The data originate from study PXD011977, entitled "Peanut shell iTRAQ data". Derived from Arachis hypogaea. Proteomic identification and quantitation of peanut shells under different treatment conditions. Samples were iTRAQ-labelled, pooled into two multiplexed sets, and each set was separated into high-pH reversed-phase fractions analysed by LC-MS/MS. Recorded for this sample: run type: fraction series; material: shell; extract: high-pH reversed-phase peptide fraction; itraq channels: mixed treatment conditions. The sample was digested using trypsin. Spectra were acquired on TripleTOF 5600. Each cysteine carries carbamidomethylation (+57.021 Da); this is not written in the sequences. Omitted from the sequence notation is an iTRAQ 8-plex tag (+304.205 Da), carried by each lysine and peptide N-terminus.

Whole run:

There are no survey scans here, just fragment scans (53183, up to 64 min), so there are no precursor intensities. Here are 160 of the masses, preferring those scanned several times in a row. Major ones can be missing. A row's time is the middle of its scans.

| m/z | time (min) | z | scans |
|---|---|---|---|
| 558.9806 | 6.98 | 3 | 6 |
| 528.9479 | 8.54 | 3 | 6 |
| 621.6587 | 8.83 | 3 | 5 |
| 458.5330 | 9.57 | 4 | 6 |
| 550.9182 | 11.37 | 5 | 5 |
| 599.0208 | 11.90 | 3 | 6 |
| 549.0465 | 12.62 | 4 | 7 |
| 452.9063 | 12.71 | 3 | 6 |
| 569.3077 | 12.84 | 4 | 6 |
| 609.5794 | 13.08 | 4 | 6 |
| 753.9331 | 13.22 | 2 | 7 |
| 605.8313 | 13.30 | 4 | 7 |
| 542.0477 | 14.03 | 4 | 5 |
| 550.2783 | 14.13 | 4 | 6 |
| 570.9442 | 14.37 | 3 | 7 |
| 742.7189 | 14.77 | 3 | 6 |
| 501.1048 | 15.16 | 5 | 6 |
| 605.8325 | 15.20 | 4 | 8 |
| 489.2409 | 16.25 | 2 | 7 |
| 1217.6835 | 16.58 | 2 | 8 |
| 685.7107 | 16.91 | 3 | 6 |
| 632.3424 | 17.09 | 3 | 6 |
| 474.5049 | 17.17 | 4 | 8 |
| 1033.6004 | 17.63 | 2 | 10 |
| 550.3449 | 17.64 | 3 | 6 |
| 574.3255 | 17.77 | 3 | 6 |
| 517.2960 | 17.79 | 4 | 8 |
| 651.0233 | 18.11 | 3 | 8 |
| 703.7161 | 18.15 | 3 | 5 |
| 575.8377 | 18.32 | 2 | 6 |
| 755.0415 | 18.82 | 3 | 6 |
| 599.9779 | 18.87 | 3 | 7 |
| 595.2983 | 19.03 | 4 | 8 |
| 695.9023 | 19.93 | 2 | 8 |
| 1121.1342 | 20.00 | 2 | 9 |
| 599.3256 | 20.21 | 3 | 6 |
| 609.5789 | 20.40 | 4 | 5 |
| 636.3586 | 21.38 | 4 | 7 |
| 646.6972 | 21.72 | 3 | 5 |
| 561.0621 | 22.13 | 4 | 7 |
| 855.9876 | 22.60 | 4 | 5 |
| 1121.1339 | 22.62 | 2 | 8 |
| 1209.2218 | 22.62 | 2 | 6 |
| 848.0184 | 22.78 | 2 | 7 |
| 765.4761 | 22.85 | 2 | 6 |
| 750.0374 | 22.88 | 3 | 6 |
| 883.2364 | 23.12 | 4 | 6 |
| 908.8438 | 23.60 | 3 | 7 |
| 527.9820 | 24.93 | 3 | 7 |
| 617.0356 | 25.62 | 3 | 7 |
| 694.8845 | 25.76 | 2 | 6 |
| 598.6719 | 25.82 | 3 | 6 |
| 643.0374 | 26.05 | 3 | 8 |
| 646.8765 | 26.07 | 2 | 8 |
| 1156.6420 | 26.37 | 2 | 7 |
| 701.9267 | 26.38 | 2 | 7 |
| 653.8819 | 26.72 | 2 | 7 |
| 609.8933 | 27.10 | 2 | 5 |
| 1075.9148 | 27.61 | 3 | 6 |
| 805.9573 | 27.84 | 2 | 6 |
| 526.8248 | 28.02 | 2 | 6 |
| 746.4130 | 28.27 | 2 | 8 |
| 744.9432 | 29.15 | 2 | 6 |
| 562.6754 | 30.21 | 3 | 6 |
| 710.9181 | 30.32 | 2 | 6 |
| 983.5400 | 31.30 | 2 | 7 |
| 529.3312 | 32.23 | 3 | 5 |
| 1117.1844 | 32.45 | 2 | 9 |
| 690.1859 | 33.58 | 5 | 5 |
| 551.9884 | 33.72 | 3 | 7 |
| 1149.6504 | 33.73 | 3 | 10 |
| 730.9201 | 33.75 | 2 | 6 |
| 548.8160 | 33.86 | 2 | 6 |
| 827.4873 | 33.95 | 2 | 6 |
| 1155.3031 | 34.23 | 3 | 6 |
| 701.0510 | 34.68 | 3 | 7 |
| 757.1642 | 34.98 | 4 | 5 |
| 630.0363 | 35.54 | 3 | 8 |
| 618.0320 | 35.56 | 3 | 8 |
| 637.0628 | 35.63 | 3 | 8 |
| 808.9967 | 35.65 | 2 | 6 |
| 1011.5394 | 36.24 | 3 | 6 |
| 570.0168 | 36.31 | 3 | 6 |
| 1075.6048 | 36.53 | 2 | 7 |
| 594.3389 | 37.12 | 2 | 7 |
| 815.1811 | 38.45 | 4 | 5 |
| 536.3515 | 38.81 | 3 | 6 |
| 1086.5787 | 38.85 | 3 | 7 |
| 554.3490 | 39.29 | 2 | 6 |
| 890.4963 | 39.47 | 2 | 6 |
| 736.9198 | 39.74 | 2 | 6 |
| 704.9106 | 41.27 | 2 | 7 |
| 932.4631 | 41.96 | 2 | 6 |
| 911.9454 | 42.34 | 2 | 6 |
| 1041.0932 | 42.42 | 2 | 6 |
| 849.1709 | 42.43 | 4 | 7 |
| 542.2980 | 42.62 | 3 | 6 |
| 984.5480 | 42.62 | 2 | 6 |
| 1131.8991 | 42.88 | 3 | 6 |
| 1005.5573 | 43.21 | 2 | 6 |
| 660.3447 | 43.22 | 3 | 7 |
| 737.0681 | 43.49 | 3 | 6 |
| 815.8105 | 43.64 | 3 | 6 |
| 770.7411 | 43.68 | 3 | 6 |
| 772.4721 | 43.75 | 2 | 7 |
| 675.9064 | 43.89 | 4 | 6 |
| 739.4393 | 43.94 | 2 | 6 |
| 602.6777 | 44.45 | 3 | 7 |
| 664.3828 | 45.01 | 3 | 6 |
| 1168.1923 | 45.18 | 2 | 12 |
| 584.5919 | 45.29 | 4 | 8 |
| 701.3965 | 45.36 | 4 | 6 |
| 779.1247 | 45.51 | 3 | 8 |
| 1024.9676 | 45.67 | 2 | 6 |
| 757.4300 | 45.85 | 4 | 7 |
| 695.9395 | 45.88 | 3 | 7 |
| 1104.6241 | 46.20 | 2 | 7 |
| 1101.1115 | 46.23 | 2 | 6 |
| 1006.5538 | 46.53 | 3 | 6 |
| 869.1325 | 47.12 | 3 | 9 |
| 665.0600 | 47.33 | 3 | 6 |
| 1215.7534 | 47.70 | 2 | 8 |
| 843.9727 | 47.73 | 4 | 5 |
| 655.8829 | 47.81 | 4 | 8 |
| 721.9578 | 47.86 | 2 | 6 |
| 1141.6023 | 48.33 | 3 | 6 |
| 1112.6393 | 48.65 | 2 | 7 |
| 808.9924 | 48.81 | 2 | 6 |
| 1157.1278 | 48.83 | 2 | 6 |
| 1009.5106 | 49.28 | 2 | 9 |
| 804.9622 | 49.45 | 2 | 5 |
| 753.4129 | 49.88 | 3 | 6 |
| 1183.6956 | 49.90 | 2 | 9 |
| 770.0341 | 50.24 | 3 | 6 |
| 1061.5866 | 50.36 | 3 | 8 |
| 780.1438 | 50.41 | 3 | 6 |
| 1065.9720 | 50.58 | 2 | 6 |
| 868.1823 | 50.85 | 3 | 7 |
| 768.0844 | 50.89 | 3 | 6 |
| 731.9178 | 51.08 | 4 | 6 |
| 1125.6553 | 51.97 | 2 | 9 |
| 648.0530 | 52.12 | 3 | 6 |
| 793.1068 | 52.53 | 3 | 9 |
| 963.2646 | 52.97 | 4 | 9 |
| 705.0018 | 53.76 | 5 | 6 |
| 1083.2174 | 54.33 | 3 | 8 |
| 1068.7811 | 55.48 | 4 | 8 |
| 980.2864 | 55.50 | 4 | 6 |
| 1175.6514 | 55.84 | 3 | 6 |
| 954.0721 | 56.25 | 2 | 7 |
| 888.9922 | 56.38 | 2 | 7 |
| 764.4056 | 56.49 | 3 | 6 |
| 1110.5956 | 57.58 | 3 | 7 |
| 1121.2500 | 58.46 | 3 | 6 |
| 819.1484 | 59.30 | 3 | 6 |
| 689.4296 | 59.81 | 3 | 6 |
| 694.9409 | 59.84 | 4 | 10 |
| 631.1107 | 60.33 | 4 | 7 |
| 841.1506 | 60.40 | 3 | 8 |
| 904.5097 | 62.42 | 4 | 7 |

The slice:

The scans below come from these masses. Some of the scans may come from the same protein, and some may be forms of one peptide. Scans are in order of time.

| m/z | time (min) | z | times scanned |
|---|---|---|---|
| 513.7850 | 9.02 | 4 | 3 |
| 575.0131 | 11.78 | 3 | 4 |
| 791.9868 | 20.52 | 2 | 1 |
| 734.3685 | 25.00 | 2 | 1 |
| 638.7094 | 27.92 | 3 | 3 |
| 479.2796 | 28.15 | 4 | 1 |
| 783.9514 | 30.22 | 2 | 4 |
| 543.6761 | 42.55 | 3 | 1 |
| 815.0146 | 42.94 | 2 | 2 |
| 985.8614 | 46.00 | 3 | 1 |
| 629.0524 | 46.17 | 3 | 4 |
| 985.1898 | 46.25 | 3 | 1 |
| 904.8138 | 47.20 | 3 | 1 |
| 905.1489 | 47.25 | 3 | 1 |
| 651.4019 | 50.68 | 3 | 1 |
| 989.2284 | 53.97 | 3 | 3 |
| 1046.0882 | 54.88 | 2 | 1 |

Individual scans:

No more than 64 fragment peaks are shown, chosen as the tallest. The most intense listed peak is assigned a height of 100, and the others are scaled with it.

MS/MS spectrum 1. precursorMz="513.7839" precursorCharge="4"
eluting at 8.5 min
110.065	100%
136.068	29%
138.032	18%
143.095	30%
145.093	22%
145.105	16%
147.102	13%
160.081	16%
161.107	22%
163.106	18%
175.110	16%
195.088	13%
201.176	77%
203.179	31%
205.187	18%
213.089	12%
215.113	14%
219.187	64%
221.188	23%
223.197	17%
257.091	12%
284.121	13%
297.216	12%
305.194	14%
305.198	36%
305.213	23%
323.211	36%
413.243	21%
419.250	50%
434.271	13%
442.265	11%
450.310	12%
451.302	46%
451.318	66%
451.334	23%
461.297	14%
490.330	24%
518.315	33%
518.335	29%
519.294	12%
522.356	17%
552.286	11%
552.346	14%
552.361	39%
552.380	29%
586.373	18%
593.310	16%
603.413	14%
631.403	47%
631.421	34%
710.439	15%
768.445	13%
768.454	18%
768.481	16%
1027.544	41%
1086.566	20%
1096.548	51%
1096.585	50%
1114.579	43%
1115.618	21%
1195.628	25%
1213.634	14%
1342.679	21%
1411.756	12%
Peak assignments: y1 +K = 451.318, y2 +T = 552.361, y4 +SA = 710.439, b1 +N = 419.250, b2 +V = 518.315, b3 +I = 631.403, b4 +H = 768.454, b5++ +G = 413.243, b7 +SD = 1027.544, b8 +S = 1114.579, b9 +V = 1213.634, b10 +E = 1342.679, b8-H2O = 1096.585, b9-H2O = 1195.628, a2 = 490.330, a3 = 603.413
Match: NVIHGSDSVESATK, secure, 99%
From: Nucleoside diphosphate kinase (Ahy_A09g045992, Q45W80)

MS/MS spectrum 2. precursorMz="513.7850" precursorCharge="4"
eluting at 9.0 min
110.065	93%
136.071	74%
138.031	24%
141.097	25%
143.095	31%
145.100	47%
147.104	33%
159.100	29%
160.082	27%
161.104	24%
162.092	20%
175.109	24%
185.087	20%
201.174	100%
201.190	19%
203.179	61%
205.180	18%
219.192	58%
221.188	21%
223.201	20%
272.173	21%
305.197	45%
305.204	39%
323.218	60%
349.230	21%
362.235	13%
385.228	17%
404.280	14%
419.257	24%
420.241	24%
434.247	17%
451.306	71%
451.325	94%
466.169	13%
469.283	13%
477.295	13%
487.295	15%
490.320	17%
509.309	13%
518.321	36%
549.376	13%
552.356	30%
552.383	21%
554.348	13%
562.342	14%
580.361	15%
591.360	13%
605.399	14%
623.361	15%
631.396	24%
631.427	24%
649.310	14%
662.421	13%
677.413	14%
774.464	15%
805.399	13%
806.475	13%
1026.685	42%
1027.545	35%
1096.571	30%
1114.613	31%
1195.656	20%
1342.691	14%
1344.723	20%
Same precursor as scan 1. Recurring here: scan 1's b1, b2, b3, b7, b10, y1 and y2.
Peak assignments: y1 +K = 451.325, y2 +T = 552.356, y5++ +ESA = 420.241, b1 +N = 419.257, b2 +V = 518.321, b3 +I = 631.396, b7 = 1027.545, b10 +SVE = 1342.691, y3-H2O = 605.399, b8-H2O = 1096.571, b9-H2O = 1195.656, a2 = 490.320
Match: NVIHGSDSVESATK, secure, 99%
From: Nucleoside diphosphate kinase (Ahy_A09g045992, Q45W80)

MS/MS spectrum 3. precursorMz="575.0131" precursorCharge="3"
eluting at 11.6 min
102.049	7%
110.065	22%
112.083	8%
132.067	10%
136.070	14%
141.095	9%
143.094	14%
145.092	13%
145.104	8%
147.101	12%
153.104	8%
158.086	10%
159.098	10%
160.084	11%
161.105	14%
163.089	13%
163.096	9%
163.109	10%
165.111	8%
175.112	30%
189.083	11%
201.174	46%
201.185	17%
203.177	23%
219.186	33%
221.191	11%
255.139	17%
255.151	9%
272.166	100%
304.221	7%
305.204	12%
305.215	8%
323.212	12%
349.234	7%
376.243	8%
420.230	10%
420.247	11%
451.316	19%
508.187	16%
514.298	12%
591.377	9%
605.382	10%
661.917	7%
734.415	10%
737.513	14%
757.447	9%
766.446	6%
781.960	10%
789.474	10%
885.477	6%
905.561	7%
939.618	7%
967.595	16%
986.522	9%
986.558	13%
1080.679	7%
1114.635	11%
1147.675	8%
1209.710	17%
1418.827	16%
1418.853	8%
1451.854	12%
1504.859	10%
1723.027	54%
Peak assignments: y2 +PR = 272.166, y4 +IE = 514.298, y7 +ELE = 885.477, y8 +T = 986.522, b1 +K = 737.513, b3 +TE = 967.595, b4 +L = 1080.679, b5 +E = 1209.710, b6++ +I = 661.917, b7 +E = 1451.854, b8-NH3++ = 766.446, a3 = 939.618, precursor = 1723.027, whole tag = 305.215
Match: KTELEIEPR, secure, 99%
From: Dolichyl-diphosphooligosaccharide--protein glycosyltransferase subunit 1 (Ahy_A07g034914, A0A445CDB6)

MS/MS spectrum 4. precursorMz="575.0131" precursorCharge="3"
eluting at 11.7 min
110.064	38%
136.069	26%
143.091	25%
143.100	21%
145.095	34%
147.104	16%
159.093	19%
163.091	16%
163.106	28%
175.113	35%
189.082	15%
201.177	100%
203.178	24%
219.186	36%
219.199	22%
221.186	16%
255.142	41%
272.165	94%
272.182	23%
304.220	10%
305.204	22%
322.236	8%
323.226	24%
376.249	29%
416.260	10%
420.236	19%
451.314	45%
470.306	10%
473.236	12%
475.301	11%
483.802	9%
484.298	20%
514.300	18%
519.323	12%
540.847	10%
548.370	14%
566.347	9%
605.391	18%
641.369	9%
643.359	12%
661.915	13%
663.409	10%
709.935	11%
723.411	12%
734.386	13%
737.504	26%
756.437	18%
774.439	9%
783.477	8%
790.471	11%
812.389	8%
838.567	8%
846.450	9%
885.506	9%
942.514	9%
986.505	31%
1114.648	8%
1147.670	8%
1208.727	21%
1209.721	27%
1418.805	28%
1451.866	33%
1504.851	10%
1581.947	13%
Same precursor as scan 3 and at about the same time. Recurring here: that scan's b1, b5, b6++, b7, y4 and y8.
Peak assignments: y4 = 514.300, y6 +LE = 756.437, y8 +TE = 986.505, b1 +K = 737.504, b2 +T = 838.567, b3++ +E = 484.298, b4++ +L = 540.847, b5 +E = 1209.721, b6++ +I = 661.915, b7 +E = 1451.866, y2-NH3 = 255.142, b3-H2O++ = 475.301
Match: KTELEIEPR, secure, 99%
From: Dolichyl-diphosphooligosaccharide--protein glycosyltransferase subunit 1 (Ahy_A07g034914, A0A445CDB6)

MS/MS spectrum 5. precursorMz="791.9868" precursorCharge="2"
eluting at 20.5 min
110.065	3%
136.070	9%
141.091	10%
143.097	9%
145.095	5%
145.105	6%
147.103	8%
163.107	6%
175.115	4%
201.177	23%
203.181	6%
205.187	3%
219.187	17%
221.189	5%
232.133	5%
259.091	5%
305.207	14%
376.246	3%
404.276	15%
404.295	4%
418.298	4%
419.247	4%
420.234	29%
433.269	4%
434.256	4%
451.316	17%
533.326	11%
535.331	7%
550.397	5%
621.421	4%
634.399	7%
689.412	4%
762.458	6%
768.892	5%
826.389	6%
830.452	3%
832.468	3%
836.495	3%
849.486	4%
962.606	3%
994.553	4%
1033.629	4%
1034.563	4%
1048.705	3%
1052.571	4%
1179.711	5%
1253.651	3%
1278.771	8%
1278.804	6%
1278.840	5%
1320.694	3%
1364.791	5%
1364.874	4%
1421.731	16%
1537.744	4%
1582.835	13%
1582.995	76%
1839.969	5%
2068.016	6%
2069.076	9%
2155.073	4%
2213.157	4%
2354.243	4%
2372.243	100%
Peak assignments: y1 +K = 451.316, y2 +V = 550.397, y3 +A = 621.421, y8 = 1179.711, b1 +V = 404.276, b2 +M = 535.331, b3 +V = 634.399, b4 +Q = 762.458, b5 +S = 849.486, b5-NH3 = 832.468, precursor = 1582.995
Match: VMVQSLAVK, probable, 90%
From: Dolichyl-diphosphooligosaccharide--protein glycosyltransferase subunit 1 (Ahy_A07g034914, A0A445CDB6)

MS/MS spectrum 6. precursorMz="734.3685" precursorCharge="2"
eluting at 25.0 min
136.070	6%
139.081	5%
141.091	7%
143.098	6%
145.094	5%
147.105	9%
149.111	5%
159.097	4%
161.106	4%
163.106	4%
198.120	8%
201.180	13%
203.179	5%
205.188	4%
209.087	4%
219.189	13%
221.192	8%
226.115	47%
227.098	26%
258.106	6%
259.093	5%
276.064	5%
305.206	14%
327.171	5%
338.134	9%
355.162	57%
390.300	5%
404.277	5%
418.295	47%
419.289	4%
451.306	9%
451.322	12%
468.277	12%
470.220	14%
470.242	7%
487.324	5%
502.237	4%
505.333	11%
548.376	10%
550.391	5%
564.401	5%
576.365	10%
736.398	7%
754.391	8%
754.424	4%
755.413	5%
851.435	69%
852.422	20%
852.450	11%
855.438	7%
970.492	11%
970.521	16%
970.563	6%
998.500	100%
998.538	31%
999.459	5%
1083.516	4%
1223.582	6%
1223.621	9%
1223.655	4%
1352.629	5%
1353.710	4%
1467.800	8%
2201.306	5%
Peak assignments: y4 = 470.220, b1 +I = 418.295, b2 +S = 505.333, b3 +A = 576.365, b4 +C = 736.398, b5 +D = 851.435, b6 +F = 998.500, b8 +PQ = 1223.621, b9 +E = 1352.629, y2-H2O = 227.098, y3-H2O = 355.162, b2-H2O = 487.324, a1 = 390.300, a3 = 548.376, a6 = 970.492, internal-CD = 276.064
Match: ISACDFPQEP, secure, 99%
From: Rhamnogalacturonase A/B/Epimerase-like pectate lyase domain-containing protein (Ahy_A04g018112, A0A445DCW4)

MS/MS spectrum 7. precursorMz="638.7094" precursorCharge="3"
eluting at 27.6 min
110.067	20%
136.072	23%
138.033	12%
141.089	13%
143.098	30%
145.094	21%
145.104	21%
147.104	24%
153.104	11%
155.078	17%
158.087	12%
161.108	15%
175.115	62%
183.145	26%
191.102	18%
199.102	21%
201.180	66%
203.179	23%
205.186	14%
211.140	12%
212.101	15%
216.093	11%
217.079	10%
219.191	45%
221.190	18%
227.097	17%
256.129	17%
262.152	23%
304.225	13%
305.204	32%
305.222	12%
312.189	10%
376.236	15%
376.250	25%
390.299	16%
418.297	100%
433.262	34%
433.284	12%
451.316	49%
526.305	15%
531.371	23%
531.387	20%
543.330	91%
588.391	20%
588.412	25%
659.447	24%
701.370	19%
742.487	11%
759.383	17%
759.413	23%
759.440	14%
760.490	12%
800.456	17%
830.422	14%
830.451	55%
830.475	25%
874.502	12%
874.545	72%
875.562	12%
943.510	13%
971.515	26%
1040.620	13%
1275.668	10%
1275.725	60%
Peak assignments: y5 = 543.330, y7 +SE = 759.413, y8 +A = 830.451, y9 +L = 943.510, b1 +L = 418.297, b2 +I = 531.387, b3 +G = 588.412, b4 +A = 659.447, b5 +T = 760.490, b6 +N = 874.545, y5-NH3 = 526.305, b5-H2O = 742.487, a1 = 390.299
Match: LIGATNPLASEPGTIR, secure, 99%
From: Nucleoside diphosphate kinase (Ahy_A09g045992, Q45W80)

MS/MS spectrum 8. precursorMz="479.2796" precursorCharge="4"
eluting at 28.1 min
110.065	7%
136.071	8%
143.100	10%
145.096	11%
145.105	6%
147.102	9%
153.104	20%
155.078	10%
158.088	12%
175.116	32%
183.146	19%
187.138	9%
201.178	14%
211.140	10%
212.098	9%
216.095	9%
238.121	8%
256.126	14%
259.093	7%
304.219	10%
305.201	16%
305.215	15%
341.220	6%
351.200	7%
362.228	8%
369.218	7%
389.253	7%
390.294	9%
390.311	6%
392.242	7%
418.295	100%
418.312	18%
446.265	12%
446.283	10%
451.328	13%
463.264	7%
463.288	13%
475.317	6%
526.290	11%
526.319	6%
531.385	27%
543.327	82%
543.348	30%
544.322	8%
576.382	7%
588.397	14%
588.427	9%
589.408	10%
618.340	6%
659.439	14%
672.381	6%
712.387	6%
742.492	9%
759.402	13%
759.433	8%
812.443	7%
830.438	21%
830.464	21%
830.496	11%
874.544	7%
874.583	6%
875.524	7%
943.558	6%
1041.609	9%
Same neutral mass as scan 7, at another charge. Shared peaks include that scan's b1, b2, b4, b6, y5, y7 and y8.
Peak assignments: y1 +R = 175.116, y3 +TI = 389.253, y4 +G = 446.265, y5 +P = 543.327, y6 +E = 672.381, y7 +S = 759.402, y8 +A = 830.438, b1 +L = 418.295, b2 +I = 531.385, b3 +G = 588.397, b4 +A = 659.439, b6 +TN = 874.544, y5-NH3 = 526.290, y9-H2O++ = 463.264, whole tag = 305.215
Match: LIGATNPLASEPGTIR, secure, 99%
From: Nucleoside diphosphate kinase (Ahy_A09g045992, Q45W80)

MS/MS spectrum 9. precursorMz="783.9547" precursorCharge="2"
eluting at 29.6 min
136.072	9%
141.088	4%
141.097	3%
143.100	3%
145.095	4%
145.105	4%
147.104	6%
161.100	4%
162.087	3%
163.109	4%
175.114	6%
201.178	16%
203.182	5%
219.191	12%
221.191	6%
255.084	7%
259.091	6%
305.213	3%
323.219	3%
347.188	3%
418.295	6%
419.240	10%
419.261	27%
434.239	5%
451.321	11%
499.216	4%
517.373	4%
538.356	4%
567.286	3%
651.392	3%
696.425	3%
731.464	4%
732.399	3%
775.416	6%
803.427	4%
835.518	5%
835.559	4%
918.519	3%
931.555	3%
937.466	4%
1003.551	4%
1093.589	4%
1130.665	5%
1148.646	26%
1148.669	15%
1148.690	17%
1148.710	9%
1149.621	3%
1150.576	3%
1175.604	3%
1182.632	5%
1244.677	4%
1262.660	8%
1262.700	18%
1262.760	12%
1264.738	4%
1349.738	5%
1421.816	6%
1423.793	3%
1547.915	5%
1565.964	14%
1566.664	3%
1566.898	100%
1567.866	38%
Peak assignments: y5 = 651.392, y7 +AI = 835.518, y10 +PSE = 1148.646, b1 +N = 419.261, b4 +PSE = 732.399, b5 +A = 803.427, b7 +IS = 1003.551, precursor = 1566.898
Match: NPSEAISILYR, probable, 90%
From: PCI domain-containing protein (Ahy_A10g047213, A0A445B200)

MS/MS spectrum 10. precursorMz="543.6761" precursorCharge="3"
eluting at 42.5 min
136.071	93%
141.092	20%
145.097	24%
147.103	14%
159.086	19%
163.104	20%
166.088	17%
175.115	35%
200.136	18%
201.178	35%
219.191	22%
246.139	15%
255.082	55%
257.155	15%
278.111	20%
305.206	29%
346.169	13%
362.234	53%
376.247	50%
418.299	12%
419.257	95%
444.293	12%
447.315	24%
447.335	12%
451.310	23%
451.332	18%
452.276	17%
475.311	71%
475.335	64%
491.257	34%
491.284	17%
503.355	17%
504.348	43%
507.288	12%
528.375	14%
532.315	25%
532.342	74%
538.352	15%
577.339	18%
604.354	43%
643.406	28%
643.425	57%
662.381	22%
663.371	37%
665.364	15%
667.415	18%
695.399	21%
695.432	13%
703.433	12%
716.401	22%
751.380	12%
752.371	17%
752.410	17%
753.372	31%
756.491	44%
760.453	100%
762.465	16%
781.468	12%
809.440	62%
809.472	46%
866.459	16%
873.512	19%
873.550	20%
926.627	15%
Peak assignments: y4 = 491.257, y8 = 873.512, b1 +G = 362.234, b4 +IPA = 643.406, b5 +I = 756.491
Match: GIPAILGVISTQR, probable, 90%
From: Methyltransferase (Ahy_A01g003759, A0A445EU56)

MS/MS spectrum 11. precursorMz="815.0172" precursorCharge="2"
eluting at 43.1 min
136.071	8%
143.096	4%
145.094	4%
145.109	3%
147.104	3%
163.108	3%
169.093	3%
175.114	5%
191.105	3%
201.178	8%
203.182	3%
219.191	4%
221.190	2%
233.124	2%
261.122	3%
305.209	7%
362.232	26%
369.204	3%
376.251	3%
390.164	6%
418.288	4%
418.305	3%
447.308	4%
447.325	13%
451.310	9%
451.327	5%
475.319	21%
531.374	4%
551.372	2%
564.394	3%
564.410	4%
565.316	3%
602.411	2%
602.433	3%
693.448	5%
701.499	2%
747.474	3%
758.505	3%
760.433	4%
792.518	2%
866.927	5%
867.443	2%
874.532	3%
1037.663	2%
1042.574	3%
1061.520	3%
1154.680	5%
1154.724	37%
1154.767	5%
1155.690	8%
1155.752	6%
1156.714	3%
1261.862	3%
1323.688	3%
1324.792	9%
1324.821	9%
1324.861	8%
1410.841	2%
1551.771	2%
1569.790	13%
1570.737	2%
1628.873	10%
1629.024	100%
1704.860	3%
Peak assignments: y7 = 760.433, y11 = 1154.680, b1 +G = 362.232, b2 +I = 475.319, a2 = 447.325
Match: GIPAILGVISTQR, probable, 90%
From: Methyltransferase (Ahy_A01g003759, A0A445EU56)

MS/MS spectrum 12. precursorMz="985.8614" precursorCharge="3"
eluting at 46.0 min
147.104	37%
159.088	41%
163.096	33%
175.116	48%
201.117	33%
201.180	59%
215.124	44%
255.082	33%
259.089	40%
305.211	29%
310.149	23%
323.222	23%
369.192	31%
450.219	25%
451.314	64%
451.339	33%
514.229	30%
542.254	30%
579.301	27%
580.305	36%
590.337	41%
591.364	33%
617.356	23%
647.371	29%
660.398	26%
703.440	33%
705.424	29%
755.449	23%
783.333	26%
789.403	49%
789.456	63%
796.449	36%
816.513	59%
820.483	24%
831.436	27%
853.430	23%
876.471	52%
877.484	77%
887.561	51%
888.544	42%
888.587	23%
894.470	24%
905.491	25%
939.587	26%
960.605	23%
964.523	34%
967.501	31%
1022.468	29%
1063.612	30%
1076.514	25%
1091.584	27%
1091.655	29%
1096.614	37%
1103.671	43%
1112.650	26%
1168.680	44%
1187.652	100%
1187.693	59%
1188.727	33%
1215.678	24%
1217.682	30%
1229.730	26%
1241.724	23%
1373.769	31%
Peak assignments: y1 +R = 175.116, y5 = 579.301, y8 +SPL = 876.471, y11 +PTL = 1187.652, b3 +DAV = 590.337, b4 +L = 703.440, b5 +L = 816.513, b6 +A = 887.561, b9 +SQD = 1217.682, y5 M+1 = 580.305
Match: DAVLLASQDM[Oxidation]SEWPTLSPLPSYGR as its M+2 isotope, favoured, 65% / DAVLLASQDMSEW[Oxidation]PTLSPLPSYGR as its M+2 isotope, outside chance, 10%
From: Rhamnogalacturonase A/B/Epimerase-like pectate lyase domain-containing protein (Ahy_A04g018112, A0A445DCW4), if the peptide is right

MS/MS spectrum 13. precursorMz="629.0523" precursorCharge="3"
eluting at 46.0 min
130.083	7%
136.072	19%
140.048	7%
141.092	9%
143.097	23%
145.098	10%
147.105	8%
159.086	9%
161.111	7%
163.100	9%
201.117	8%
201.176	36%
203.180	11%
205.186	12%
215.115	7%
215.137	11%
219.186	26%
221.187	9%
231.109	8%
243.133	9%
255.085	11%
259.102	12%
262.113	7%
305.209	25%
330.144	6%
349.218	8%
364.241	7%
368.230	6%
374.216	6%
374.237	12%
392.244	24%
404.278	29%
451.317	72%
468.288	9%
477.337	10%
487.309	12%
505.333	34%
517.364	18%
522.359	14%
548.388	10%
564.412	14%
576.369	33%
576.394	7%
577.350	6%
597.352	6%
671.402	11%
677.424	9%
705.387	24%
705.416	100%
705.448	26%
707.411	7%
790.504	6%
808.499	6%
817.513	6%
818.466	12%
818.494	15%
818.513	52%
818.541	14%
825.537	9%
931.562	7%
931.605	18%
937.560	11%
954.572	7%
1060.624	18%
Peak assignments: y1 +K = 451.317, y2 +I = 564.412, y5 +EFN = 954.572, b1 +S = 392.244, b2 +L = 505.333, b3 +A = 576.369, b4 +E = 705.416, b5 +I = 818.494, b6 +I = 931.562, b7 +E = 1060.624, y4-NH3 = 808.499, b2-H2O = 487.309, a2 = 477.337, a5 = 790.504
Match: SLAEIIEFNIK, secure, 99%
From: Amidase domain-containing protein (Ahy_A03g016451, A0A445E3H1)

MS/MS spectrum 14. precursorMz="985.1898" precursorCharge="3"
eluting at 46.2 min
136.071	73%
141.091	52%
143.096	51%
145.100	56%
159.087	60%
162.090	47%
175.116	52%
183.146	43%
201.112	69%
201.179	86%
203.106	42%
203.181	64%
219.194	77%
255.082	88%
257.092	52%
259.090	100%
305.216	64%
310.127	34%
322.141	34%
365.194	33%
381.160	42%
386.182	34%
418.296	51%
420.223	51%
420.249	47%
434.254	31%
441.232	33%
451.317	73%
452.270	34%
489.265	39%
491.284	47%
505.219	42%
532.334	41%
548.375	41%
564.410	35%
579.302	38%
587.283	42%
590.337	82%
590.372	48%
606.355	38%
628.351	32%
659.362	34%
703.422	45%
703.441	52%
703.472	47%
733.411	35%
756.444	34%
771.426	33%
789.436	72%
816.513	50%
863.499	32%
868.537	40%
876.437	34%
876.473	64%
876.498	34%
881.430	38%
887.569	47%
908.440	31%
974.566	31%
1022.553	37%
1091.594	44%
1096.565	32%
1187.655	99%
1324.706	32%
Peak assignments: y1 +R = 175.116, y7 = 789.436, y8 +S = 876.473, y11 +PTL = 1187.655, b2 +DA = 491.284, b3 +V = 590.337, b4 +L = 703.422, b5 +L = 816.513, b7 +AS = 974.566, y7-H2O = 771.426
Match: DAVLLASQDM[Oxidation]SEWPTLSPLPSYGR, probable, 90%
From: Rhamnogalacturonase A/B/Epimerase-like pectate lyase domain-containing protein (Ahy_A04g018112, A0A445DCW4)

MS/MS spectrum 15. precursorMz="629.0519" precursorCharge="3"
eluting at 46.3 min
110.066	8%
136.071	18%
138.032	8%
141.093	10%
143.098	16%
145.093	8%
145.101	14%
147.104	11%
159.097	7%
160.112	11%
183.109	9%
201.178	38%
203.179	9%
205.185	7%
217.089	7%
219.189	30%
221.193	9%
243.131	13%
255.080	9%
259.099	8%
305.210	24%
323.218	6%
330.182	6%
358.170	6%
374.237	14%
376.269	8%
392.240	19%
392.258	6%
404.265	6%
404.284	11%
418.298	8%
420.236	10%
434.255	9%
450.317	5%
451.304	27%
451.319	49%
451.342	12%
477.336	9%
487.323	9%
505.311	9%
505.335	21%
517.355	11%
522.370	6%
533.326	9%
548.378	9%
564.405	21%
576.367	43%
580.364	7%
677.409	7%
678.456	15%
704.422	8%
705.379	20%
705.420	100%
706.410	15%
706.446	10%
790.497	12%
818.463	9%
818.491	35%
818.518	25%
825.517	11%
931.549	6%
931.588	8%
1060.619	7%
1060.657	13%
The same precursor as scan 13 and at about the same time. Recurring here: scan 13's b1, b2, b3, b4, b5, b7, y1 and y2.
Peak assignments: y1 +K = 451.319, y2 +I = 564.405, y3 +N = 678.456, y4 +F = 825.517, b1 +S = 392.240, b2 +L = 505.335, b3 +A = 576.367, b4 +E = 705.420, b5 +I = 818.491, b6 +I = 931.588, b7 +E = 1060.619, b2-H2O = 487.323, a2 = 477.336, a3 = 548.378, a5 = 790.497
Match: SLAEIIEFNIK, secure, 99%
From: Amidase domain-containing protein (Ahy_A03g016451, A0A445E3H1)

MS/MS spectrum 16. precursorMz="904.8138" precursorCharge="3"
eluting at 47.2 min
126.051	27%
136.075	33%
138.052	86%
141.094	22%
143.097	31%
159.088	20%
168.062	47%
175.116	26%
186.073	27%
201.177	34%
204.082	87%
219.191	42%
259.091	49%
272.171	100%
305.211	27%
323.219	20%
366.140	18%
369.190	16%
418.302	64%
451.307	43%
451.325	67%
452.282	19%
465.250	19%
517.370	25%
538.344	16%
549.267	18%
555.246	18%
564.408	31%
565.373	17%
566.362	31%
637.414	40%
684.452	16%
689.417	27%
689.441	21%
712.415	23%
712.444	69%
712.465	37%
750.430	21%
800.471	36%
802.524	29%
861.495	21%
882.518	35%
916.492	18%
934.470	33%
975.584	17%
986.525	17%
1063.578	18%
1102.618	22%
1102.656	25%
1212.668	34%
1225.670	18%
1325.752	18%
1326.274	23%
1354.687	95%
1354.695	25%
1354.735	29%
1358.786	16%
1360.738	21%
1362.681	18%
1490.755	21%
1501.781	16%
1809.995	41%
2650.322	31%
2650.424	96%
Peak assignments: y1 +K = 451.325, y5++ = 465.250, y6 +G = 986.525, b2 +FL = 565.373, b3 +F = 712.444, b9 = 1212.668, a3 = 684.452
Match: FLFPGGGTMFPNGVGEYADK, probable, 90%
From: Methyltransferase (Ahy_A01g003759, A0A445EU56)

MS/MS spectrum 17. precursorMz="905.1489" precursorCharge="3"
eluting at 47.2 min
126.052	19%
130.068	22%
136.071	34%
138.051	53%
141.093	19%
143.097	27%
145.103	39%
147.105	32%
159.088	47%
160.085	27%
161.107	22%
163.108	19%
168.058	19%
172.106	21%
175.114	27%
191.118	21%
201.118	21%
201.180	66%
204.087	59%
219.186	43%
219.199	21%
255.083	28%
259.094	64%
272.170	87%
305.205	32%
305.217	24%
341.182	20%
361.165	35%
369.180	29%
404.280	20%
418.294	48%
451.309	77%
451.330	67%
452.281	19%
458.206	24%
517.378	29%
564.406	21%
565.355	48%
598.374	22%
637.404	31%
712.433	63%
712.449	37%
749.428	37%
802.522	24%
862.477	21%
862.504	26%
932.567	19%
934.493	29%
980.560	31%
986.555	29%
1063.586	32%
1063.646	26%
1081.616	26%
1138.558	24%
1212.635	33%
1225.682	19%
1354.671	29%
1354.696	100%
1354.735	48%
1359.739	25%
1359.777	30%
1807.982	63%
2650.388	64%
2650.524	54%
Peak assignments: y10 = 1354.671, b1 +F = 452.281, b2 +L = 565.355, b3 +F = 712.433, b7 = 980.560, b8 +T = 1081.616, b9 +M = 1212.635, b8-H2O = 1063.586
Match: FLFPGGGTMFPN[Deamidated]GVGEYADK, favoured, 70% / FLFPGGGTMFPNGVGEYADK as its M+1 isotope, outside chance, 5%
From: Methyltransferase (Ahy_A01g003759, A0A445EU56), if the peptide is right

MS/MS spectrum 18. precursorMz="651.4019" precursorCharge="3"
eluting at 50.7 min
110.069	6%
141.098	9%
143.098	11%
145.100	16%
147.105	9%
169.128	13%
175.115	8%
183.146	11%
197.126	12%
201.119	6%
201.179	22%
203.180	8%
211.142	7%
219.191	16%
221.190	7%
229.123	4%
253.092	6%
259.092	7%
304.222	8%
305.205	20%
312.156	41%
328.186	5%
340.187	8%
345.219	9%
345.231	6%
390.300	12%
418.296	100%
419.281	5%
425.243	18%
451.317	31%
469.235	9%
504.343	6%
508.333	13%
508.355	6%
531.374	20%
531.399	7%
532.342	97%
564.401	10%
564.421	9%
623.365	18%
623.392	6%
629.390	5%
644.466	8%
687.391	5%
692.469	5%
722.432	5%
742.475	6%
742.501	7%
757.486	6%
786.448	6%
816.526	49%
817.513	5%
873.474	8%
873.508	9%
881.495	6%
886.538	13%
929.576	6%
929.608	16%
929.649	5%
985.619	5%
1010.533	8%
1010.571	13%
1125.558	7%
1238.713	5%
Peak assignments: y1 +K = 451.317, y2 +G = 508.333, y3 +N[Deamidated] = 623.365, y4 +V = 722.432, b1 +L = 418.296, b2 +I = 531.374, b3 +L = 644.466, b5 +GD = 816.526, b6 +I = 929.608, a1 = 390.300
Match: LILGDIITSVN[Deamidated]GK, secure, 99%
From: PDZ domain-containing protein (Ahy_A05g022569, A0A445D108)

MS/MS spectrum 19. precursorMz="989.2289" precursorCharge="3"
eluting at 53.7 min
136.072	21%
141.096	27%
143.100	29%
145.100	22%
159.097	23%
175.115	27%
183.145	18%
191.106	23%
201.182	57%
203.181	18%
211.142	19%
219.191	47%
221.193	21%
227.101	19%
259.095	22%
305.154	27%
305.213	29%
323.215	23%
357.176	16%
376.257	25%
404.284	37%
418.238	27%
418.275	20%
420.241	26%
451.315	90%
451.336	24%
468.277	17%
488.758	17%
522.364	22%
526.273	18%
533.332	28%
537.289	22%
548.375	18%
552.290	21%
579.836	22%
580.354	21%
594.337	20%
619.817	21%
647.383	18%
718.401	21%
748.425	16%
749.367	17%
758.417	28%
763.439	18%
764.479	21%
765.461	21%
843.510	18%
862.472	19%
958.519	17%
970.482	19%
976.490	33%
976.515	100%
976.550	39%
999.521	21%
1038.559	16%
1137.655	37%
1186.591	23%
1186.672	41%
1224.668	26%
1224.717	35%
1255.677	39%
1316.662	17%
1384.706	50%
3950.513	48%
Peak assignments: y1 +K = 451.315, y2 +A = 522.364, y4 +NQ = 764.479, y8 = 1224.668, b1 +V = 404.284, b2 +E = 533.332, b3 +N = 647.383, b4 +A = 718.401, b6 +GS = 862.472, b7 +N = 976.490, b9 +PI = 1186.672, b5-NH3 = 758.417, b10-H2O = 1255.677, b11-H2O = 1384.706
Match: VENAGSNPISEILLSFPENQAK, probable, 90%
From: Dolichyl-diphosphooligosaccharide--protein glycosyltransferase subunit 1 (Ahy_A07g034914, A0A445CDB6)

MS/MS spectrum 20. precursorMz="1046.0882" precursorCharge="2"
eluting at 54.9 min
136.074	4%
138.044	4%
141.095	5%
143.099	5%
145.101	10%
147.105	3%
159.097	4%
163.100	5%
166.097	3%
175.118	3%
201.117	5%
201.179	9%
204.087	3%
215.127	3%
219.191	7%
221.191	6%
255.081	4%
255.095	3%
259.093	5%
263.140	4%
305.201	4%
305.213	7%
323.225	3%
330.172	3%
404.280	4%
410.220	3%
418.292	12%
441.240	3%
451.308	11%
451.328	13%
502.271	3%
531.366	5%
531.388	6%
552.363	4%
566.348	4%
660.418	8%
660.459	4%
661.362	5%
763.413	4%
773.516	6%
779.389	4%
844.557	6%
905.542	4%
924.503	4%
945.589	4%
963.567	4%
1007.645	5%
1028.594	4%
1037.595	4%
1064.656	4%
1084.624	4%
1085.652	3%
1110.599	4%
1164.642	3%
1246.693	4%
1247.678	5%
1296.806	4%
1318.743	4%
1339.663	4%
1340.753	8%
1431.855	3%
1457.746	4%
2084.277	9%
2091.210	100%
Peak assignments: y1 +K = 451.328, y2 +T = 552.363, y7 = 1084.624, y8 +Y = 1247.678, b1 +L = 418.292, b2 +I = 531.388, b3 +E = 660.418, b4 +I = 773.516, b5 +A = 844.557, b7 +YG = 1064.656, b9 +FE = 1340.753, precursor-NH3++ = 1037.595, precursor = 2091.210, imm. Y = 136.074
Match: LIEIAYGFEQATK, probable, 90%
From: Amidase domain-containing protein (Ahy_A03g016451, A0A445E3H1)

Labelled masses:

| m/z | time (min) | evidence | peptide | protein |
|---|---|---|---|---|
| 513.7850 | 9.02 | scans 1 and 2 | NVIHGSDSVESATK | Nucleoside diphosphate kinase (Q45W80) |
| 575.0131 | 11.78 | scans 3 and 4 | KTELEIEPR | Dolichyl-diphosphooligosaccharide--protein glycosyltransferase subunit 1 (A0A445CDB6) |
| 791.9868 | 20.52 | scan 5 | VMVQSLAVK | Dolichyl-diphosphooligosaccharide--protein glycosyltransferase subunit 1 (A0A445CDB6) |
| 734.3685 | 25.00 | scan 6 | ISACDFPQEP | Rhamnogalacturonase A/B/Epimerase-like pectate lyase domain-containing protein (A0A445DCW4) |
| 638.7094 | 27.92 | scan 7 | LIGATNPLASEPGTIR | Nucleoside diphosphate kinase (Q45W80) |
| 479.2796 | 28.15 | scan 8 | LIGATNPLASEPGTIR | Nucleoside diphosphate kinase (Q45W80) |
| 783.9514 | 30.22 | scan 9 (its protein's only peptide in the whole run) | NPSEAISILYR | PCI domain-containing protein (A0A445B200) (rests on one peptide) |
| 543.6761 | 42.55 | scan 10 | GIPAILGVISTQR | Methyltransferase (A0A445EU56) |
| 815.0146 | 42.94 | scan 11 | GIPAILGVISTQR | Methyltransferase (A0A445EU56) |
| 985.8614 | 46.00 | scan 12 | DAVLLASQDM[Oxidation]SEWPTLSPLPSYGR as its M+2 isotope (uncertain) | Rhamnogalacturonase A/B/Epimerase-like pectate lyase domain-containing protein (A0A445DCW4), if the peptide is right |
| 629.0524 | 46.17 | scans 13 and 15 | SLAEIIEFNIK | Amidase domain-containing protein (A0A445E3H1) |
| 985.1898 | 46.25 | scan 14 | DAVLLASQDM[Oxidation]SEWPTLSPLPSYGR | Rhamnogalacturonase A/B/Epimerase-like pectate lyase domain-containing protein (A0A445DCW4) |
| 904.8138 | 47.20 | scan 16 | FLFPGGGTMFPNGVGEYADK | Methyltransferase (A0A445EU56) |
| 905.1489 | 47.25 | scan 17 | FLFPGGGTMFPN[Deamidated]GVGEYADK (uncertain) | Methyltransferase (A0A445EU56), if the peptide is right |
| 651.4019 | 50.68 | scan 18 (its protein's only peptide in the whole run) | LILGDIITSVN[Deamidated]GK | PDZ domain-containing protein (A0A445D108) (rests on one peptide) |
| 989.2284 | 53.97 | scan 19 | VENAGSNPISEILLSFPENQAK | Dolichyl-diphosphooligosaccharide--protein glycosyltransferase subunit 1 (A0A445CDB6) |
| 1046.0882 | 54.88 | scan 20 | LIEIAYGFEQATK | Amidase domain-containing protein (A0A445E3H1) |

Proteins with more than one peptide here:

- Scans 1, 2, 7 and 8: 2 peptides of Nucleoside diphosphate kinase (Ahy_A09g045992, Q45W80). These scans cover residues 88-103 and 113-126 of its 149 residues.
- Scans 3, 4, 5 and 19: 3 peptides of Dolichyl-diphosphooligosaccharide--protein glycosyltransferase subunit 1 (Ahy_A07g034914, A0A445CDB6). These scans cover residues 51-72, 168-176 and 324-332 of its 627 residues.
- Scans 6 and 14: 2 peptides of Rhamnogalacturonase A/B/Epimerase-like pectate lyase domain-containing protein (Ahy_A04g018112, A0A445DCW4). These scans cover residues 117-140 and 455-464 of its 482 residues. Scan 12 may belong here too.
- Scans 10, 11 and 16: 2 peptides of Methyltransferase (Ahy_A01g003759, A0A445EU56). These scans cover residues 198-217 and 274-286 of its 633 residues. Scan 17 may belong here too.
- Scans 13, 15 and 20: 2 peptides of Amidase domain-containing protein (Ahy_A03g016451, A0A445E3H1). These scans cover residues 385-395 and 494-506 of its 523 residues.